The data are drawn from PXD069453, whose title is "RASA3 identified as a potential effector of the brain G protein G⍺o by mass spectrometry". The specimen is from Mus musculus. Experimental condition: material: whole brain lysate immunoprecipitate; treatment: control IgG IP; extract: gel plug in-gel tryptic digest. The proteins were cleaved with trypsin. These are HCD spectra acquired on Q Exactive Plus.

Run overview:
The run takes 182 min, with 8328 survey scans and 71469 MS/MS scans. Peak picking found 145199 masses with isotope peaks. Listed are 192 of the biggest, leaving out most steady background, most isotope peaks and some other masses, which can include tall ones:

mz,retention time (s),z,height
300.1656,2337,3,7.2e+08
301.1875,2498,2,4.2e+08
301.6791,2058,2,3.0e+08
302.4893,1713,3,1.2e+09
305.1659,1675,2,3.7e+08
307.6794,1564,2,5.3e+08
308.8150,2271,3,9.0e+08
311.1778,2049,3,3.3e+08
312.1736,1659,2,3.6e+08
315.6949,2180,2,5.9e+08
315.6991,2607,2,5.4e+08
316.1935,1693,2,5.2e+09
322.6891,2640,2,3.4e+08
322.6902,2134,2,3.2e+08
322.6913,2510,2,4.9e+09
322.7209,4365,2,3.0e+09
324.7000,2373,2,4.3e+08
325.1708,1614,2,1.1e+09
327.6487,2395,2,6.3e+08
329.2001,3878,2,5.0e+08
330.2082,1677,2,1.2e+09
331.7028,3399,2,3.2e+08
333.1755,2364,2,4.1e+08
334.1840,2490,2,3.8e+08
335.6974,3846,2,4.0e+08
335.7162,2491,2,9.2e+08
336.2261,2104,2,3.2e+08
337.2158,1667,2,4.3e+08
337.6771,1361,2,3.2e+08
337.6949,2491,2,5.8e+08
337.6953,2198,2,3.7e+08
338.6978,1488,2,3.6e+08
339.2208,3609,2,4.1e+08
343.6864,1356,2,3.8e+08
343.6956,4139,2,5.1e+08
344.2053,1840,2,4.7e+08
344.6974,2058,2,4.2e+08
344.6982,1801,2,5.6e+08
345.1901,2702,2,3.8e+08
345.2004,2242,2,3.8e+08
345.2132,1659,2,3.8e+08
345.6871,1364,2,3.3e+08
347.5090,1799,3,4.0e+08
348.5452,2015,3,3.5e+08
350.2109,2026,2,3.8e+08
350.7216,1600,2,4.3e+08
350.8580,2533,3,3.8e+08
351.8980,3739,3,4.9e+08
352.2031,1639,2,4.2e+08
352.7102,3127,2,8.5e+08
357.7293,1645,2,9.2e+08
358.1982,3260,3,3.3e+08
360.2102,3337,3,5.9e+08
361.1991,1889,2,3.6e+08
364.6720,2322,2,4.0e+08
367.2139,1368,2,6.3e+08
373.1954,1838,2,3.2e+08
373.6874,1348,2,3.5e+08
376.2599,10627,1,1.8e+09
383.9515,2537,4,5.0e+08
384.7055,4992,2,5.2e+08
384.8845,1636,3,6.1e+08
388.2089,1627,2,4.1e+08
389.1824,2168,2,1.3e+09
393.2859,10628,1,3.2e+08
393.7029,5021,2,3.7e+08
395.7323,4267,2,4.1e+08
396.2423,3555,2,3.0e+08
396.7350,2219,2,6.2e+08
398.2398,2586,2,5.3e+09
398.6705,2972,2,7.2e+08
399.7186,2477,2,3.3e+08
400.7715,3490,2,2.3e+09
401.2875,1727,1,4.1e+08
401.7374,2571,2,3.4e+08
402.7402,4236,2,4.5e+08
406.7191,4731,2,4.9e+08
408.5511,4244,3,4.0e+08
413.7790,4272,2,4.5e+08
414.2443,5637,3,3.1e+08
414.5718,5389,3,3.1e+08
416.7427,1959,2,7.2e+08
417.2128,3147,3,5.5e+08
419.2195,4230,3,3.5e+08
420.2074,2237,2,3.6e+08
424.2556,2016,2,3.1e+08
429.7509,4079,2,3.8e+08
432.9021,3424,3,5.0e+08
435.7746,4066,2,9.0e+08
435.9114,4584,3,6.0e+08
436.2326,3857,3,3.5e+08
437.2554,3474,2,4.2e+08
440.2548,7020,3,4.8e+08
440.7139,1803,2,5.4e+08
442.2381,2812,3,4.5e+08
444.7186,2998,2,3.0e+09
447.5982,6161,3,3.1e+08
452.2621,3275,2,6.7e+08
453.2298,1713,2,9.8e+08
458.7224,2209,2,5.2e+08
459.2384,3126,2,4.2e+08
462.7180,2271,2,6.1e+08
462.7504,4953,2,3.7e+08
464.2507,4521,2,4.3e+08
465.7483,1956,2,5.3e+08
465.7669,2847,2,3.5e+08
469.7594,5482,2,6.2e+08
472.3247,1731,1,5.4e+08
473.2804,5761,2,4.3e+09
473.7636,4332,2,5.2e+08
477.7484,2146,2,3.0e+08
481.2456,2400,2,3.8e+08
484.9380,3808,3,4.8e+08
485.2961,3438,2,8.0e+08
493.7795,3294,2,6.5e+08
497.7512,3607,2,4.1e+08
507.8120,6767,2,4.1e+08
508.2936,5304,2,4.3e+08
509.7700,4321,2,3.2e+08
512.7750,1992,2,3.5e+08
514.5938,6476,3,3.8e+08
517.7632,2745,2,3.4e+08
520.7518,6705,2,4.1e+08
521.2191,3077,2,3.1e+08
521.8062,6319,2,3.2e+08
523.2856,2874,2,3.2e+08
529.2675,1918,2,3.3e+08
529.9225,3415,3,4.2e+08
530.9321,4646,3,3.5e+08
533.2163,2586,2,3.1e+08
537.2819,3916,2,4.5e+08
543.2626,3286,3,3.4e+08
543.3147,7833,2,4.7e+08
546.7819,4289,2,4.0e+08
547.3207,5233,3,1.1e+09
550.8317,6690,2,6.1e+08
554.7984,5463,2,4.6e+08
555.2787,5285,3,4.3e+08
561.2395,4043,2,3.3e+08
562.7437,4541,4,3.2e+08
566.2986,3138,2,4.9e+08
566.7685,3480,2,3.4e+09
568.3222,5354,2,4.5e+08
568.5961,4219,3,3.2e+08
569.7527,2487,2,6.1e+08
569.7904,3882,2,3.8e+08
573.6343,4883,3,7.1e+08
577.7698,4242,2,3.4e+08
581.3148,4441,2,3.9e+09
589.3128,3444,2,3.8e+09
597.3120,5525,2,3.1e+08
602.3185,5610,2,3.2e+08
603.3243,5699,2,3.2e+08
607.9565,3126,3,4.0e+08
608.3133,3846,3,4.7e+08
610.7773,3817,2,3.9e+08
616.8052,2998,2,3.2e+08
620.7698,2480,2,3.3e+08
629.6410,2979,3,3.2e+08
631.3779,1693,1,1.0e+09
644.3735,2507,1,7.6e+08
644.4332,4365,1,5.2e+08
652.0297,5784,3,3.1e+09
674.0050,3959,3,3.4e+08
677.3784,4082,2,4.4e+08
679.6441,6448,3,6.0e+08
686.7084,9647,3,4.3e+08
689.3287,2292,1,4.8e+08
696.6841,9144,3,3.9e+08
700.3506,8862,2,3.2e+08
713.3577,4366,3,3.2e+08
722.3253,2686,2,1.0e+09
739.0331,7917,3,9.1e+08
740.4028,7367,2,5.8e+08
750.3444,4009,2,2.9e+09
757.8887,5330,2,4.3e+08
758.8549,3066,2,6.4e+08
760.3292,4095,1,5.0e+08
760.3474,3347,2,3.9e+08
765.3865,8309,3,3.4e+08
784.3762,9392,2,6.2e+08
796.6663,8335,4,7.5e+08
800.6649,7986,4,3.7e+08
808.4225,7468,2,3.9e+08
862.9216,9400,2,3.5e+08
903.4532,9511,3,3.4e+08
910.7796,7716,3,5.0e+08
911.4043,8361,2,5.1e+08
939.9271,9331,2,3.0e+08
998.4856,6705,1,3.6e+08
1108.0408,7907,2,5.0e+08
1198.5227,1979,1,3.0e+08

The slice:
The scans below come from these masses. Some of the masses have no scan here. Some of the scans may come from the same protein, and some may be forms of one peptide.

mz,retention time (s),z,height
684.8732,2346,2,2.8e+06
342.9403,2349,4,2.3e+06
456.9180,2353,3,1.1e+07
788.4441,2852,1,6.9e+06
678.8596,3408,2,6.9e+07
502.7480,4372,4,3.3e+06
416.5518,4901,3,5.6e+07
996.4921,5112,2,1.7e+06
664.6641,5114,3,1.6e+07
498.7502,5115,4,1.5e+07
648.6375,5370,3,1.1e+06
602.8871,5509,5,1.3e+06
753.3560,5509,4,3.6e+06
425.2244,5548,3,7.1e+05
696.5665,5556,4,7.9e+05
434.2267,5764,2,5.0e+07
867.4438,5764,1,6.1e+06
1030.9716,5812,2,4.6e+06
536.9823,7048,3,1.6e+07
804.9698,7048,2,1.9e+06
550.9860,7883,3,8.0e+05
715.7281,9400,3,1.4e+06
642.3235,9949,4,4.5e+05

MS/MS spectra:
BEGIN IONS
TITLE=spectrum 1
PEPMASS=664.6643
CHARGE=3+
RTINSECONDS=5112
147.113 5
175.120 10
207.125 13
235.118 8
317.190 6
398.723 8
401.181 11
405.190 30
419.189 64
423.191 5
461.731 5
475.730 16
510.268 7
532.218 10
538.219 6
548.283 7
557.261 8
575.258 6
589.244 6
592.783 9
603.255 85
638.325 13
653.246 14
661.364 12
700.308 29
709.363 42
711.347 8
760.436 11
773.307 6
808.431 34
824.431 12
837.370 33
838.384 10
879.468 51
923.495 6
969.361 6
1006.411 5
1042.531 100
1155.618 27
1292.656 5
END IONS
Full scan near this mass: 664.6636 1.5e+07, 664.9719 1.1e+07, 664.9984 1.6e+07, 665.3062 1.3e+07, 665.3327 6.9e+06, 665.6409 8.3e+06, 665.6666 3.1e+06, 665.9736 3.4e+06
Fragment annotation:
y1+	175.120
y4+	510.268
y5+	638.325
y6+	709.363
y7+	808.431
y8+	879.468
y9+	1042.531
y10+	1155.618
b3+	401.181
b4+	532.218
b5+	603.255
b6+	700.308
b7+	837.370
b7++	419.189
b8++	475.730
b9++	557.261
b10++	592.783
a5+	575.258
PH-CO internal	207.125
PH internal	235.118
First choice: REDMAPHIYAVAQTAYR
Confidence: 0.99
Runners-up: -

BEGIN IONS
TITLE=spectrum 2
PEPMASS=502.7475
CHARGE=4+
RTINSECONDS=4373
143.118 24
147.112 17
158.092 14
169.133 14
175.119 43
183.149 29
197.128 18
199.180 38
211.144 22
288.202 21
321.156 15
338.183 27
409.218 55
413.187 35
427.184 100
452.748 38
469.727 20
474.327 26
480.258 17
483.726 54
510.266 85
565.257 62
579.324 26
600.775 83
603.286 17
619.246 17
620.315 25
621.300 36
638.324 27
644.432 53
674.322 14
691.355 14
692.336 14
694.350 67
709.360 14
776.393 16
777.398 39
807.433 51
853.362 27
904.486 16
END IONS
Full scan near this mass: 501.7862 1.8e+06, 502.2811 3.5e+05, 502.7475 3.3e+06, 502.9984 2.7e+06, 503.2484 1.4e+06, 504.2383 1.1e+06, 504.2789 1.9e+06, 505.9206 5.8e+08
Compared with scan 1, the neutral mass is about 15.99 Da heavier. Shared peaks include scan 1's y1+, y4+, y5+ and y6+. Moved by the same mass, divided by the ion's charge: that scan's b5+ to 619.246, b7+ to 853.362, b7++ to 427.184, b8++ to 483.726, b9++ to 565.257.
Fragment annotation:
y1+	175.119
y2+	338.183
y3+	409.218
y4+	510.266
y5+	638.324
y6+	709.360
b5+	619.246
b7+	853.362
b7++	427.184
b8++	483.726
b9++	565.257
b10++	600.775
y1-NH3+	158.092
y2-NH3+	321.156
y5-H2O+	620.315
y5-NH3+	621.300
y6-H2O+	691.355
y6-NH3+	692.336
First choice: REDM(ox)APHIYAVAQTAYR
Confidence: 0.99
Runners-up: -
Apparently also in the isolation window: VPLDVAYAR [z=2] - b2+ 197.128, y4+ 480.258, y5+ 579.324, y6+ 694.350, y7+ 807.433, y8+ 904.486

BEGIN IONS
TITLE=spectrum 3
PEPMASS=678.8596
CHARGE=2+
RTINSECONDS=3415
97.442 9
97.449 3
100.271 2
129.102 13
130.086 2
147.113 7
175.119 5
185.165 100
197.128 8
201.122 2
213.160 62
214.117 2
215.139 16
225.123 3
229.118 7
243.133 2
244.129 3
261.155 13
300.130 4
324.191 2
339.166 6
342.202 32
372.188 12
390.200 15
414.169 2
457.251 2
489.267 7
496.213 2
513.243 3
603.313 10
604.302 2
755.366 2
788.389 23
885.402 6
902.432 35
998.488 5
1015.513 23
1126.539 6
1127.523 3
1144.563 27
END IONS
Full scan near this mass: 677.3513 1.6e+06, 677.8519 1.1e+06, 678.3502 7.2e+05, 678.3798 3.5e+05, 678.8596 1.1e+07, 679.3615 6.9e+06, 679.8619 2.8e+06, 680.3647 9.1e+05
Fragment annotation:
y1+	147.113
y2+	261.155
y3+	390.200
y4+	489.267
y5+	603.313
y7+	788.389
y8+	902.432
y9+	1015.513
y10+	1144.563
b2+	213.160
b3+	342.202
y1-H2O+	129.102
y1-NH3+	130.086
y2-NH3+	244.129
y3-H2O+	372.188
y8-NH3+	885.402
y9-NH3+	998.488
y10-H2O+	1126.539
y10-NH3+	1127.523
b3-H2O+	324.191
a2+	185.165
VE-CO internal	201.122
NV internal	214.117
EI-CO internal	215.139
EI-H2O internal	225.123
VE internal	229.118
EI internal	243.133
NGQ internal	300.130
First choice: LVEINGQNVENK
Confidence: 0.99
Runners-up: -

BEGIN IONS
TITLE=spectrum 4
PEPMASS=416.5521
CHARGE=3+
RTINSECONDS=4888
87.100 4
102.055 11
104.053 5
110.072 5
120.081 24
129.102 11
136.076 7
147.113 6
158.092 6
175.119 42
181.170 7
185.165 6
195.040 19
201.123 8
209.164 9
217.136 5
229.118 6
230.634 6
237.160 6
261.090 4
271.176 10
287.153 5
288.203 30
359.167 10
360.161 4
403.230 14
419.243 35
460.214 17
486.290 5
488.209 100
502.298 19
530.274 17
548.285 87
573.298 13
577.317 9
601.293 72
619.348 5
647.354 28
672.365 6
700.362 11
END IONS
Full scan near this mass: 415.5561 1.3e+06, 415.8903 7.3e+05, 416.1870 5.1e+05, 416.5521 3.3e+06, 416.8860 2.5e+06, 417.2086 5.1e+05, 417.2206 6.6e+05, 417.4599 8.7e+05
Fragment annotation:
y1+	175.119
y2+	288.203
y3+	419.243
y4+	548.285
y5+	647.354
b3+	359.167
b4+	488.209
b5+	601.293
b6+	700.362
y1-NH3+	158.092
y2-NH3+	271.176
y4-H2O+	530.274
a4+	460.214
a5+	573.298
a6+	672.365
VE-CO internal	201.123
VE internal	229.118
EM internal	261.090
VEM internal	360.161
Imm-E	102.055
Imm-M	104.053
First choice: SRDEIVEMIR
Confidence: 0.99
Runners-up: -

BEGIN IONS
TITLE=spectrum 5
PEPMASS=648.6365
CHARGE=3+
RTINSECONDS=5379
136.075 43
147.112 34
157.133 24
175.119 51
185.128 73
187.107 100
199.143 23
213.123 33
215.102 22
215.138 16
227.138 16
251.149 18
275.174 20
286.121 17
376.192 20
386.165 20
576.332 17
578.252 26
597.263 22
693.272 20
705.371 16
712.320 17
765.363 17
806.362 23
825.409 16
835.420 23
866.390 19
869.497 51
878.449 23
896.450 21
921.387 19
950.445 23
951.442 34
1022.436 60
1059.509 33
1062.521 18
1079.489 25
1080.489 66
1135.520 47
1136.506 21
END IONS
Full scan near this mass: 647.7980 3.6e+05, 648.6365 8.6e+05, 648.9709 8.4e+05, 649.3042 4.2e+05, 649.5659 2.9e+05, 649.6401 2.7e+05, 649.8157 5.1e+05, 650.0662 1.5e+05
Fragment annotation:
y1+	175.119
y3+	376.192
y5+	578.252
y6+	693.272
y7+	806.362
y8+	921.387
y9+	1022.436
y10+	1135.520
y16++	866.390
b2+	213.123
a2+	185.128
First choice: (ac)-VASGSDLHLTDIDSDSNR
Confidence: 0.85
Runners-up: other - 0.15

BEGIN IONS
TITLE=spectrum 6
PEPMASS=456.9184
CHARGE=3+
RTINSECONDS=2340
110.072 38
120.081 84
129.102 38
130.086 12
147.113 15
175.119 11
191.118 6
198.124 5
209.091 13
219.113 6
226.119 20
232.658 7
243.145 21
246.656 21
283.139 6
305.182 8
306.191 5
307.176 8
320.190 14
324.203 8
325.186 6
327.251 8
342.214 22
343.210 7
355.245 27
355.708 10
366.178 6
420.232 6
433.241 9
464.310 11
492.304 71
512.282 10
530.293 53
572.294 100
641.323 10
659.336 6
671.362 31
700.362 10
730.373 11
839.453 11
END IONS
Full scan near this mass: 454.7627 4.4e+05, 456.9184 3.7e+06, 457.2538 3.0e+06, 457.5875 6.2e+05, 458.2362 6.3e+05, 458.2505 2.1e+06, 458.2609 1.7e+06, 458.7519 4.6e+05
Fragment annotation:
y1+	147.113
y3+	305.182
y5+	433.241
y6+	530.293
y7+	659.336
y8+	730.373
b3+	355.245
b4+	492.304
b4++	246.656
b5++	320.190
b6++	355.708
b7+	839.453
b7++	420.232
y1-H2O+	129.102
y1-NH3+	130.086
y6-H2O+	512.282
y7-H2O+	641.323
b2-NH3++	120.081
a3+	327.251
a4+	464.310
FA-CO internal	191.118
FA internal	219.113
PGA internal	226.119
PGAG internal	283.139
Imm-H	110.072
First choice: RVVHFAEPGAGTK
Confidence: 0.99
Runners-up: -

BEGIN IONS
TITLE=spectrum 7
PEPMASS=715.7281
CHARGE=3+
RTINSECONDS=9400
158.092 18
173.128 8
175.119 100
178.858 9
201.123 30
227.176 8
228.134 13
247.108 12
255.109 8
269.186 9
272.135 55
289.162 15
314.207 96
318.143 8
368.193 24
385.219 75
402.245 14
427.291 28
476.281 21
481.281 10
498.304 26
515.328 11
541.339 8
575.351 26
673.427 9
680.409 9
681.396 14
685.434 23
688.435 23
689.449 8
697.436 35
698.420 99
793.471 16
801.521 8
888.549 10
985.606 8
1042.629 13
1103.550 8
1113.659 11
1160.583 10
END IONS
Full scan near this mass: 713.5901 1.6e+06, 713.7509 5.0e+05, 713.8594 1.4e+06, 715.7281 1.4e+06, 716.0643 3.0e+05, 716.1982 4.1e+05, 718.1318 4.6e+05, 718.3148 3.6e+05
Fragment annotation:
y1+	175.119
y4+	476.281
y5+	575.351
y6+	688.435
y7+	801.521
y8+	888.549
y9+	985.606
y10+	1042.629
y11+	1113.659
b2+	247.108
b3+	318.143
b10+	1103.550
b11+	1160.583
y1-NH3+	158.092
SLL internal	314.207
First choice: (+26)-YGASLLHTYAGPSLLVLSTR
Confidence: 0.85
Runners-up: other - 0.15

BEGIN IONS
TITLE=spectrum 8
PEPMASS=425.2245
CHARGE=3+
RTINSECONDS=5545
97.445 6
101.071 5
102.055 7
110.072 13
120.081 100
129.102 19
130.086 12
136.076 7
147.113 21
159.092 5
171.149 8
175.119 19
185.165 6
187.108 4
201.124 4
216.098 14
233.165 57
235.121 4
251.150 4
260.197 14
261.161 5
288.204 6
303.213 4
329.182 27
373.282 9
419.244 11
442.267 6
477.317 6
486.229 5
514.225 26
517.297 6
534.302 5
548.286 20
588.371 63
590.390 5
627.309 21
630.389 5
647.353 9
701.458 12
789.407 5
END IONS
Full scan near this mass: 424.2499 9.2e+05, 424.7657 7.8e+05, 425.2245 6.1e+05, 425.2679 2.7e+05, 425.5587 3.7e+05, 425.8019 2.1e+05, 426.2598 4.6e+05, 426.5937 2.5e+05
Relative to scan 4, this peptide measures about 26.02 Da heavier. Shared peaks include that scan's y1+, y2+, y3+, y4+ and y5+. Moved by the same mass: that scan's b4+ to 514.225, b5+ to 627.309.
Fragment annotation:
y1+	175.119
y2+	288.204
y3+	419.244
y4+	548.286
y5+	647.353
b4+	514.225
b5+	627.309
a4+	486.229
Imm-E	102.055
First choice: (+26)-SRDEIVEMIR
Confidence: 0.65
Runners-up: other - 0.35

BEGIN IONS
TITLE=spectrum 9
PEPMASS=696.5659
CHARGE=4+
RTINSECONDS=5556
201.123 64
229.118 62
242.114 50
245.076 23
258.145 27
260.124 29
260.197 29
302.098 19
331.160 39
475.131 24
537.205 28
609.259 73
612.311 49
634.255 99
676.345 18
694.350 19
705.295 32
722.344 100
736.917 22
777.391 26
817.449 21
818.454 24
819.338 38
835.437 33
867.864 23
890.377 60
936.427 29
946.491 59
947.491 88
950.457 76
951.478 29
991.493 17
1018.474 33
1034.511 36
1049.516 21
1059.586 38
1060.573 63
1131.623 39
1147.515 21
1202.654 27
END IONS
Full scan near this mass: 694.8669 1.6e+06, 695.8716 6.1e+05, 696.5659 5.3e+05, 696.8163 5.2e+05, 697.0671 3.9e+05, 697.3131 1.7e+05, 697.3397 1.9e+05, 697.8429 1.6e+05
Fragment annotation:
y4+	537.205
y5+	634.255
y6+	705.295
y7+	819.338
y8+	890.377
y9+	1018.474
y10+	1147.515
y15++	867.864
b2+	229.118
b6+	609.259
b7+	722.344
b8+	835.437
b9+	950.457
b10+	1049.516
a2+	201.123
a7+	694.350
DE internal	245.076
EK internal	258.145
DEDD internal	475.131
First choice: LDHDGAILDVDEDDIEKANAPSC(cam)DR
Confidence: 0.99
Runners-up: -

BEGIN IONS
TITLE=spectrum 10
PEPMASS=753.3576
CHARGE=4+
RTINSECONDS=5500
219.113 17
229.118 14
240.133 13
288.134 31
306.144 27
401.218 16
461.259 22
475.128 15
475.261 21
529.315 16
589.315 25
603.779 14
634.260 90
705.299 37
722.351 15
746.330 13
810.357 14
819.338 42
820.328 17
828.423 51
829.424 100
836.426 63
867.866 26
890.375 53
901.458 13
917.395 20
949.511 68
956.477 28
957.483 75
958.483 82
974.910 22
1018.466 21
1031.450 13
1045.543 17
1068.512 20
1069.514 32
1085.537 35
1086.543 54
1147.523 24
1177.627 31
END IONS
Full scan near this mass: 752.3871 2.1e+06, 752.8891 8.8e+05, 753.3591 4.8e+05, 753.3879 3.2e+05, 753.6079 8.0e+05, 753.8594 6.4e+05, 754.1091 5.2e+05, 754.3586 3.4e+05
Relative to scan 9, the neutral mass is about 227.17 Da heavier. Shared peaks include that scan's y5+, y6+, y7+, y8+, y9+, y10+ and y15++. Shifted by that mass: that scan's b6+ to 836.426 (b8+ here), b7+ to 949.511 (b9+ here), b9+ to 1177.627 (b11+ here).
Fragment annotation:
y5+	634.260
y6+	705.299
y7+	819.338
y8+	890.375
y9+	1018.466
y10+	1147.523
y14++	810.357
y15++	867.866
y16++	917.395
y17++	974.910
y18++	1031.450
b8+	836.426
b9+	949.511
b9++	475.261
b11+	1177.627
b11++	589.315
LD internal	229.118
DEDD internal	475.128
First choice: VKLDHDGAILDVDEDDIEKANAPSC(cam)DR
Confidence: 0.90
Runners-up: -

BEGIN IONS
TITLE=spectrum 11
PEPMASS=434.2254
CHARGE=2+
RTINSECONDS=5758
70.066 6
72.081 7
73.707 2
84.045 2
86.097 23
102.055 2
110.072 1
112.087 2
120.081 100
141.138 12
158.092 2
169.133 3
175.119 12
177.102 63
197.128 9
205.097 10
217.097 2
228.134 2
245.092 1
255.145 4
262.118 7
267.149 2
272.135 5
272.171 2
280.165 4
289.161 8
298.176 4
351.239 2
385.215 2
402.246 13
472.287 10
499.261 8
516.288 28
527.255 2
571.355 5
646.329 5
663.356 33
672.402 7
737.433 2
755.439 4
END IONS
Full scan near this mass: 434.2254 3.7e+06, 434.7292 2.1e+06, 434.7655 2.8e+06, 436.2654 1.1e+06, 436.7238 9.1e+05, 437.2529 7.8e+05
Fragment annotation:
y1+	175.119
y2+	289.161
y3+	402.246
y4+	516.288
y5+	663.356
b2+	205.097
y1-NH3+	158.092
y2-NH3+	272.135
y3-NH3+	385.215
y4-NH3+	499.261
y5-NH3+	646.329
a2+	177.102
NL internal	228.134
FN internal	262.118
Imm-L/I	86.097
Imm-R-NH3	112.087
Imm-F	120.081
First choice: GFFNLNR
Confidence: 0.99
Runners-up: -

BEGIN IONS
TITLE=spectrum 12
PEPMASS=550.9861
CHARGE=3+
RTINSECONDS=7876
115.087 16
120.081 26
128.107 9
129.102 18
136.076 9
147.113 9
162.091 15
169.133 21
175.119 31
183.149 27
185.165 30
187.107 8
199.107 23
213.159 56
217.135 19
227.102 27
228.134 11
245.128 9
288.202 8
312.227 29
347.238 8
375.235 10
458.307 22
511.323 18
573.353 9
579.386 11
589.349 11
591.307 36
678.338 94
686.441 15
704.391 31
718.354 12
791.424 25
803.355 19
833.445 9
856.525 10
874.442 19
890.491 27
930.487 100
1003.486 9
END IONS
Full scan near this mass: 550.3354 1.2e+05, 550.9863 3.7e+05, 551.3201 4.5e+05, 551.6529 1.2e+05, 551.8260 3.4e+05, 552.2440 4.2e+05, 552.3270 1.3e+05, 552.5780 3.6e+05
Fragment annotation:
y1+	175.119
y3+	375.235
y5+	591.307
y6+	704.391
y8+	930.487
b4+	511.323
a1+	128.107
First choice: (ac)-LKVQPIPELSELSR
Confidence: 0.85
Runners-up: other - 0.15

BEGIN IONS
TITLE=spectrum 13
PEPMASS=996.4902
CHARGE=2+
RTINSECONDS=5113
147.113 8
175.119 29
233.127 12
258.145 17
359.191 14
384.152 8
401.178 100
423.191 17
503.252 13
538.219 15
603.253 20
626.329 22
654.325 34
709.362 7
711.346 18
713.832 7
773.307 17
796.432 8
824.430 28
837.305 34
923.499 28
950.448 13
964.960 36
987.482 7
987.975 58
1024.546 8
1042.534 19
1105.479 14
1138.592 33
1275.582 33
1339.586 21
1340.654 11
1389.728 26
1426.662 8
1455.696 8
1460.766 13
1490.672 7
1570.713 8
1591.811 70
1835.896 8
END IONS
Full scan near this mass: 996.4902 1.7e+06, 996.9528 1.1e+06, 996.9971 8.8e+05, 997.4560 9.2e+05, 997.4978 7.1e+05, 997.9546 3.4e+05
The same neutral mass as scan 1, at another charge and at about the same time. The peaks in common include scan 1's b3+, b5+, y1+, y6+ and y9+.
Fragment annotation:
y1+	175.119
y6+	709.362
y9+	1042.534
y12+	1389.728
y13+	1460.766
y14+	1591.811
b3+	401.178
b5+	603.253
b8+	950.448
y10-NH3+	1138.592
b3-NH3+	384.152
prec-H2O++	987.482
prec-NH3++	987.975
First choice: REDMAPHIYAVAQTAYR
Confidence: 0.90
Runners-up: -

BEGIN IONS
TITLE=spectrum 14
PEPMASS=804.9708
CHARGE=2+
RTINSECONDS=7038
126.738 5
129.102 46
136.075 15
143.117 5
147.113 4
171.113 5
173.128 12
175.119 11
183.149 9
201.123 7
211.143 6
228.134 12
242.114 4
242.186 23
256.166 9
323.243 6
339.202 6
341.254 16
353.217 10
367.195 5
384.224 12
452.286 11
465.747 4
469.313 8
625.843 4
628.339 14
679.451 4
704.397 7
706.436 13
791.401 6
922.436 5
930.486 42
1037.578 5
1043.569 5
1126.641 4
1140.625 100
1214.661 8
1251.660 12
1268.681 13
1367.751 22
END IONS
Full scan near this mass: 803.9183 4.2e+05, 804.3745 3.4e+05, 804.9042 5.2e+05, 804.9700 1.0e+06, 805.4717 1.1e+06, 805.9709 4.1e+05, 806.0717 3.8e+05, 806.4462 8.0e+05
Compared with scan 12, this peptide measures about 42.01 Da lighter. Recurring here: that scan's y1+, y6+ and y8+. Shifted by that mass: scan 12's b4+ to 469.313.
Fragment annotation:
y1+	175.119
y6+	704.397
y8+	930.486
y8++	465.747
y9+	1043.569
y10+	1140.625
y11+	1268.681
y12+	1367.751
b2+	242.186
b3+	341.254
b4+	469.313
b6+	679.451
y11-NH3+	1251.660
y11-H2O++	625.843
b3-H2O+	323.243
b4-NH3+	452.286
LS-CO internal	173.128
PI-CO internal	183.149
LS internal	201.123
PI internal	211.143
VQ internal	228.134
QPI internal	339.202
First choice: LKVQPIPELSELSR
Confidence: 0.99
Runners-up: -

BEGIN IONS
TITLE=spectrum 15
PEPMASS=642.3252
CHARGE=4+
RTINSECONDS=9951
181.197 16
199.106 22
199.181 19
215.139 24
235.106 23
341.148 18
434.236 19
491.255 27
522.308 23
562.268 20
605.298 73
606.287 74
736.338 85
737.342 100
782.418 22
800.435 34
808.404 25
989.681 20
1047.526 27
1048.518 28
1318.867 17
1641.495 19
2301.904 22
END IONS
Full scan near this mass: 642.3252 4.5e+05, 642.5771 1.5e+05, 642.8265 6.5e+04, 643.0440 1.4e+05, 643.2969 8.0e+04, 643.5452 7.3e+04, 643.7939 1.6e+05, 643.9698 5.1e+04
Fragment annotation:
y4+	434.236
y5+	491.255
y6+	605.298
y7+	736.338
y10+	1047.526
b7+	800.435
b7-H2O+	782.418
y7+ 13C	737.342
First choice: WQALSTLLEAFGNSPTIMNGSATR selected as M+1
Confidence: 0.90
Runners-up: -

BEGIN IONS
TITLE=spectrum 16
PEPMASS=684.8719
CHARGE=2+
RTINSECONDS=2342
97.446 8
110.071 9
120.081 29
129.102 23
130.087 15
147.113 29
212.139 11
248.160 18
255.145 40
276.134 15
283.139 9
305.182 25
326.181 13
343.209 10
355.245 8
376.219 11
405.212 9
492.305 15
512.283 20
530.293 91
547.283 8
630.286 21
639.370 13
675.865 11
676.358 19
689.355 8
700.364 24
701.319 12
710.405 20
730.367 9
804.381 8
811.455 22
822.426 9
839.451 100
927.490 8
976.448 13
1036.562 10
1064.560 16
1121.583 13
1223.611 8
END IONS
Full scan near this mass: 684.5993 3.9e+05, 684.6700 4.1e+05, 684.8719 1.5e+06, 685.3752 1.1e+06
Same neutral mass as scan 6, in a different charge state and at about the same time. The peaks in common include that scan's b3+, b4+, b7+, y1+, y3+, y6+ and y8+.
Fragment annotation:
y1+	147.113
y2+	248.160
y3+	305.182
y4+	376.219
y6+	530.293
y8+	730.367
b3+	355.245
b4+	492.305
b5+	639.370
b6+	710.405
b7+	839.451
b10+	1064.560
b11+	1121.583
y1-H2O+	129.102
y1-NH3+	130.087
y6-H2O+	512.283
b7-NH3+	822.426
a7+	811.455
a10+	1036.562
prec-H2O++	675.865
prec-NH3++	676.358
PGAG internal	283.139
Imm-H	110.071
Imm-F	120.081
First choice: RVVHFAEPGAGTK
Confidence: 0.99
Runners-up: -

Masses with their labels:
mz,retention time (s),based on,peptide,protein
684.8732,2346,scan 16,RVVHFAEPGAGTK,Myo18a
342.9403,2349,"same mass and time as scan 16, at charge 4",RVVHFAEPGAGTK,Myo18a
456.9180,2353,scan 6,RVVHFAEPGAGTK,Myo18a
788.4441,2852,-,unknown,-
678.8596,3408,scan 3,LVEINGQNVENK,Myo18a
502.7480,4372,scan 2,REDM(ox)APHIYAVAQTAYR,Myo18a
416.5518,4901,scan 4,SRDEIVEMIR,Myo18a
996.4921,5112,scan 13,REDMAPHIYAVAQTAYR,Myo18a
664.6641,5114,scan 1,REDMAPHIYAVAQTAYR,Myo18a
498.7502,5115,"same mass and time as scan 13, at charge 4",REDMAPHIYAVAQTAYR,Myo18a
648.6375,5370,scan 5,(ac)-VASGSDLHLTDIDSDSNR,Myo18a
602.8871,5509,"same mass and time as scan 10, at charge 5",VKLDHDGAILDVDEDDIEKANAPSC(cam)DR,Myo18a
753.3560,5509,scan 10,VKLDHDGAILDVDEDDIEKANAPSC(cam)DR,Myo18a
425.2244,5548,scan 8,(+26)-SRDEIVEMIR (uncertain),"Myo18a, if the peptide is right"
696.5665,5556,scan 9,LDHDGAILDVDEDDIEKANAPSC(cam)DR,Myo18a
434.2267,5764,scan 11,GFFNLNR,Myo18a
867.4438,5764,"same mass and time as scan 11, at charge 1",GFFNLNR,Myo18a
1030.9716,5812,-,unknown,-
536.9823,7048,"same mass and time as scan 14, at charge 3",LKVQPIPELSELSR,Myo18a
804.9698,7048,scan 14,LKVQPIPELSELSR,Myo18a
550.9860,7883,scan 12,(ac)-LKVQPIPELSELSR,Myo18a
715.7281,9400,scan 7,(+26)-YGASLLHTYAGPSLLVLSTR,Myo18a
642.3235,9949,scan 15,WQALSTLLEAFGNSPTIMNGSATR selected as M+1,Myo18a

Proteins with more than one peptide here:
- Scans 1, 2, 3, 4, 5, 6, 7, 9, 10, 11, 12, 13, 14, 15 and 16: 11 peptides of Unconventional myosin-XVIIIa (Myo18a, Q9JMH9). These scans cover residues 44-50, 70-87, 252-264, 276-297, 305-318, 380-406, 429-448, 467-483 and 532-555 of its 2050 residues. Scan 8 may belong here too.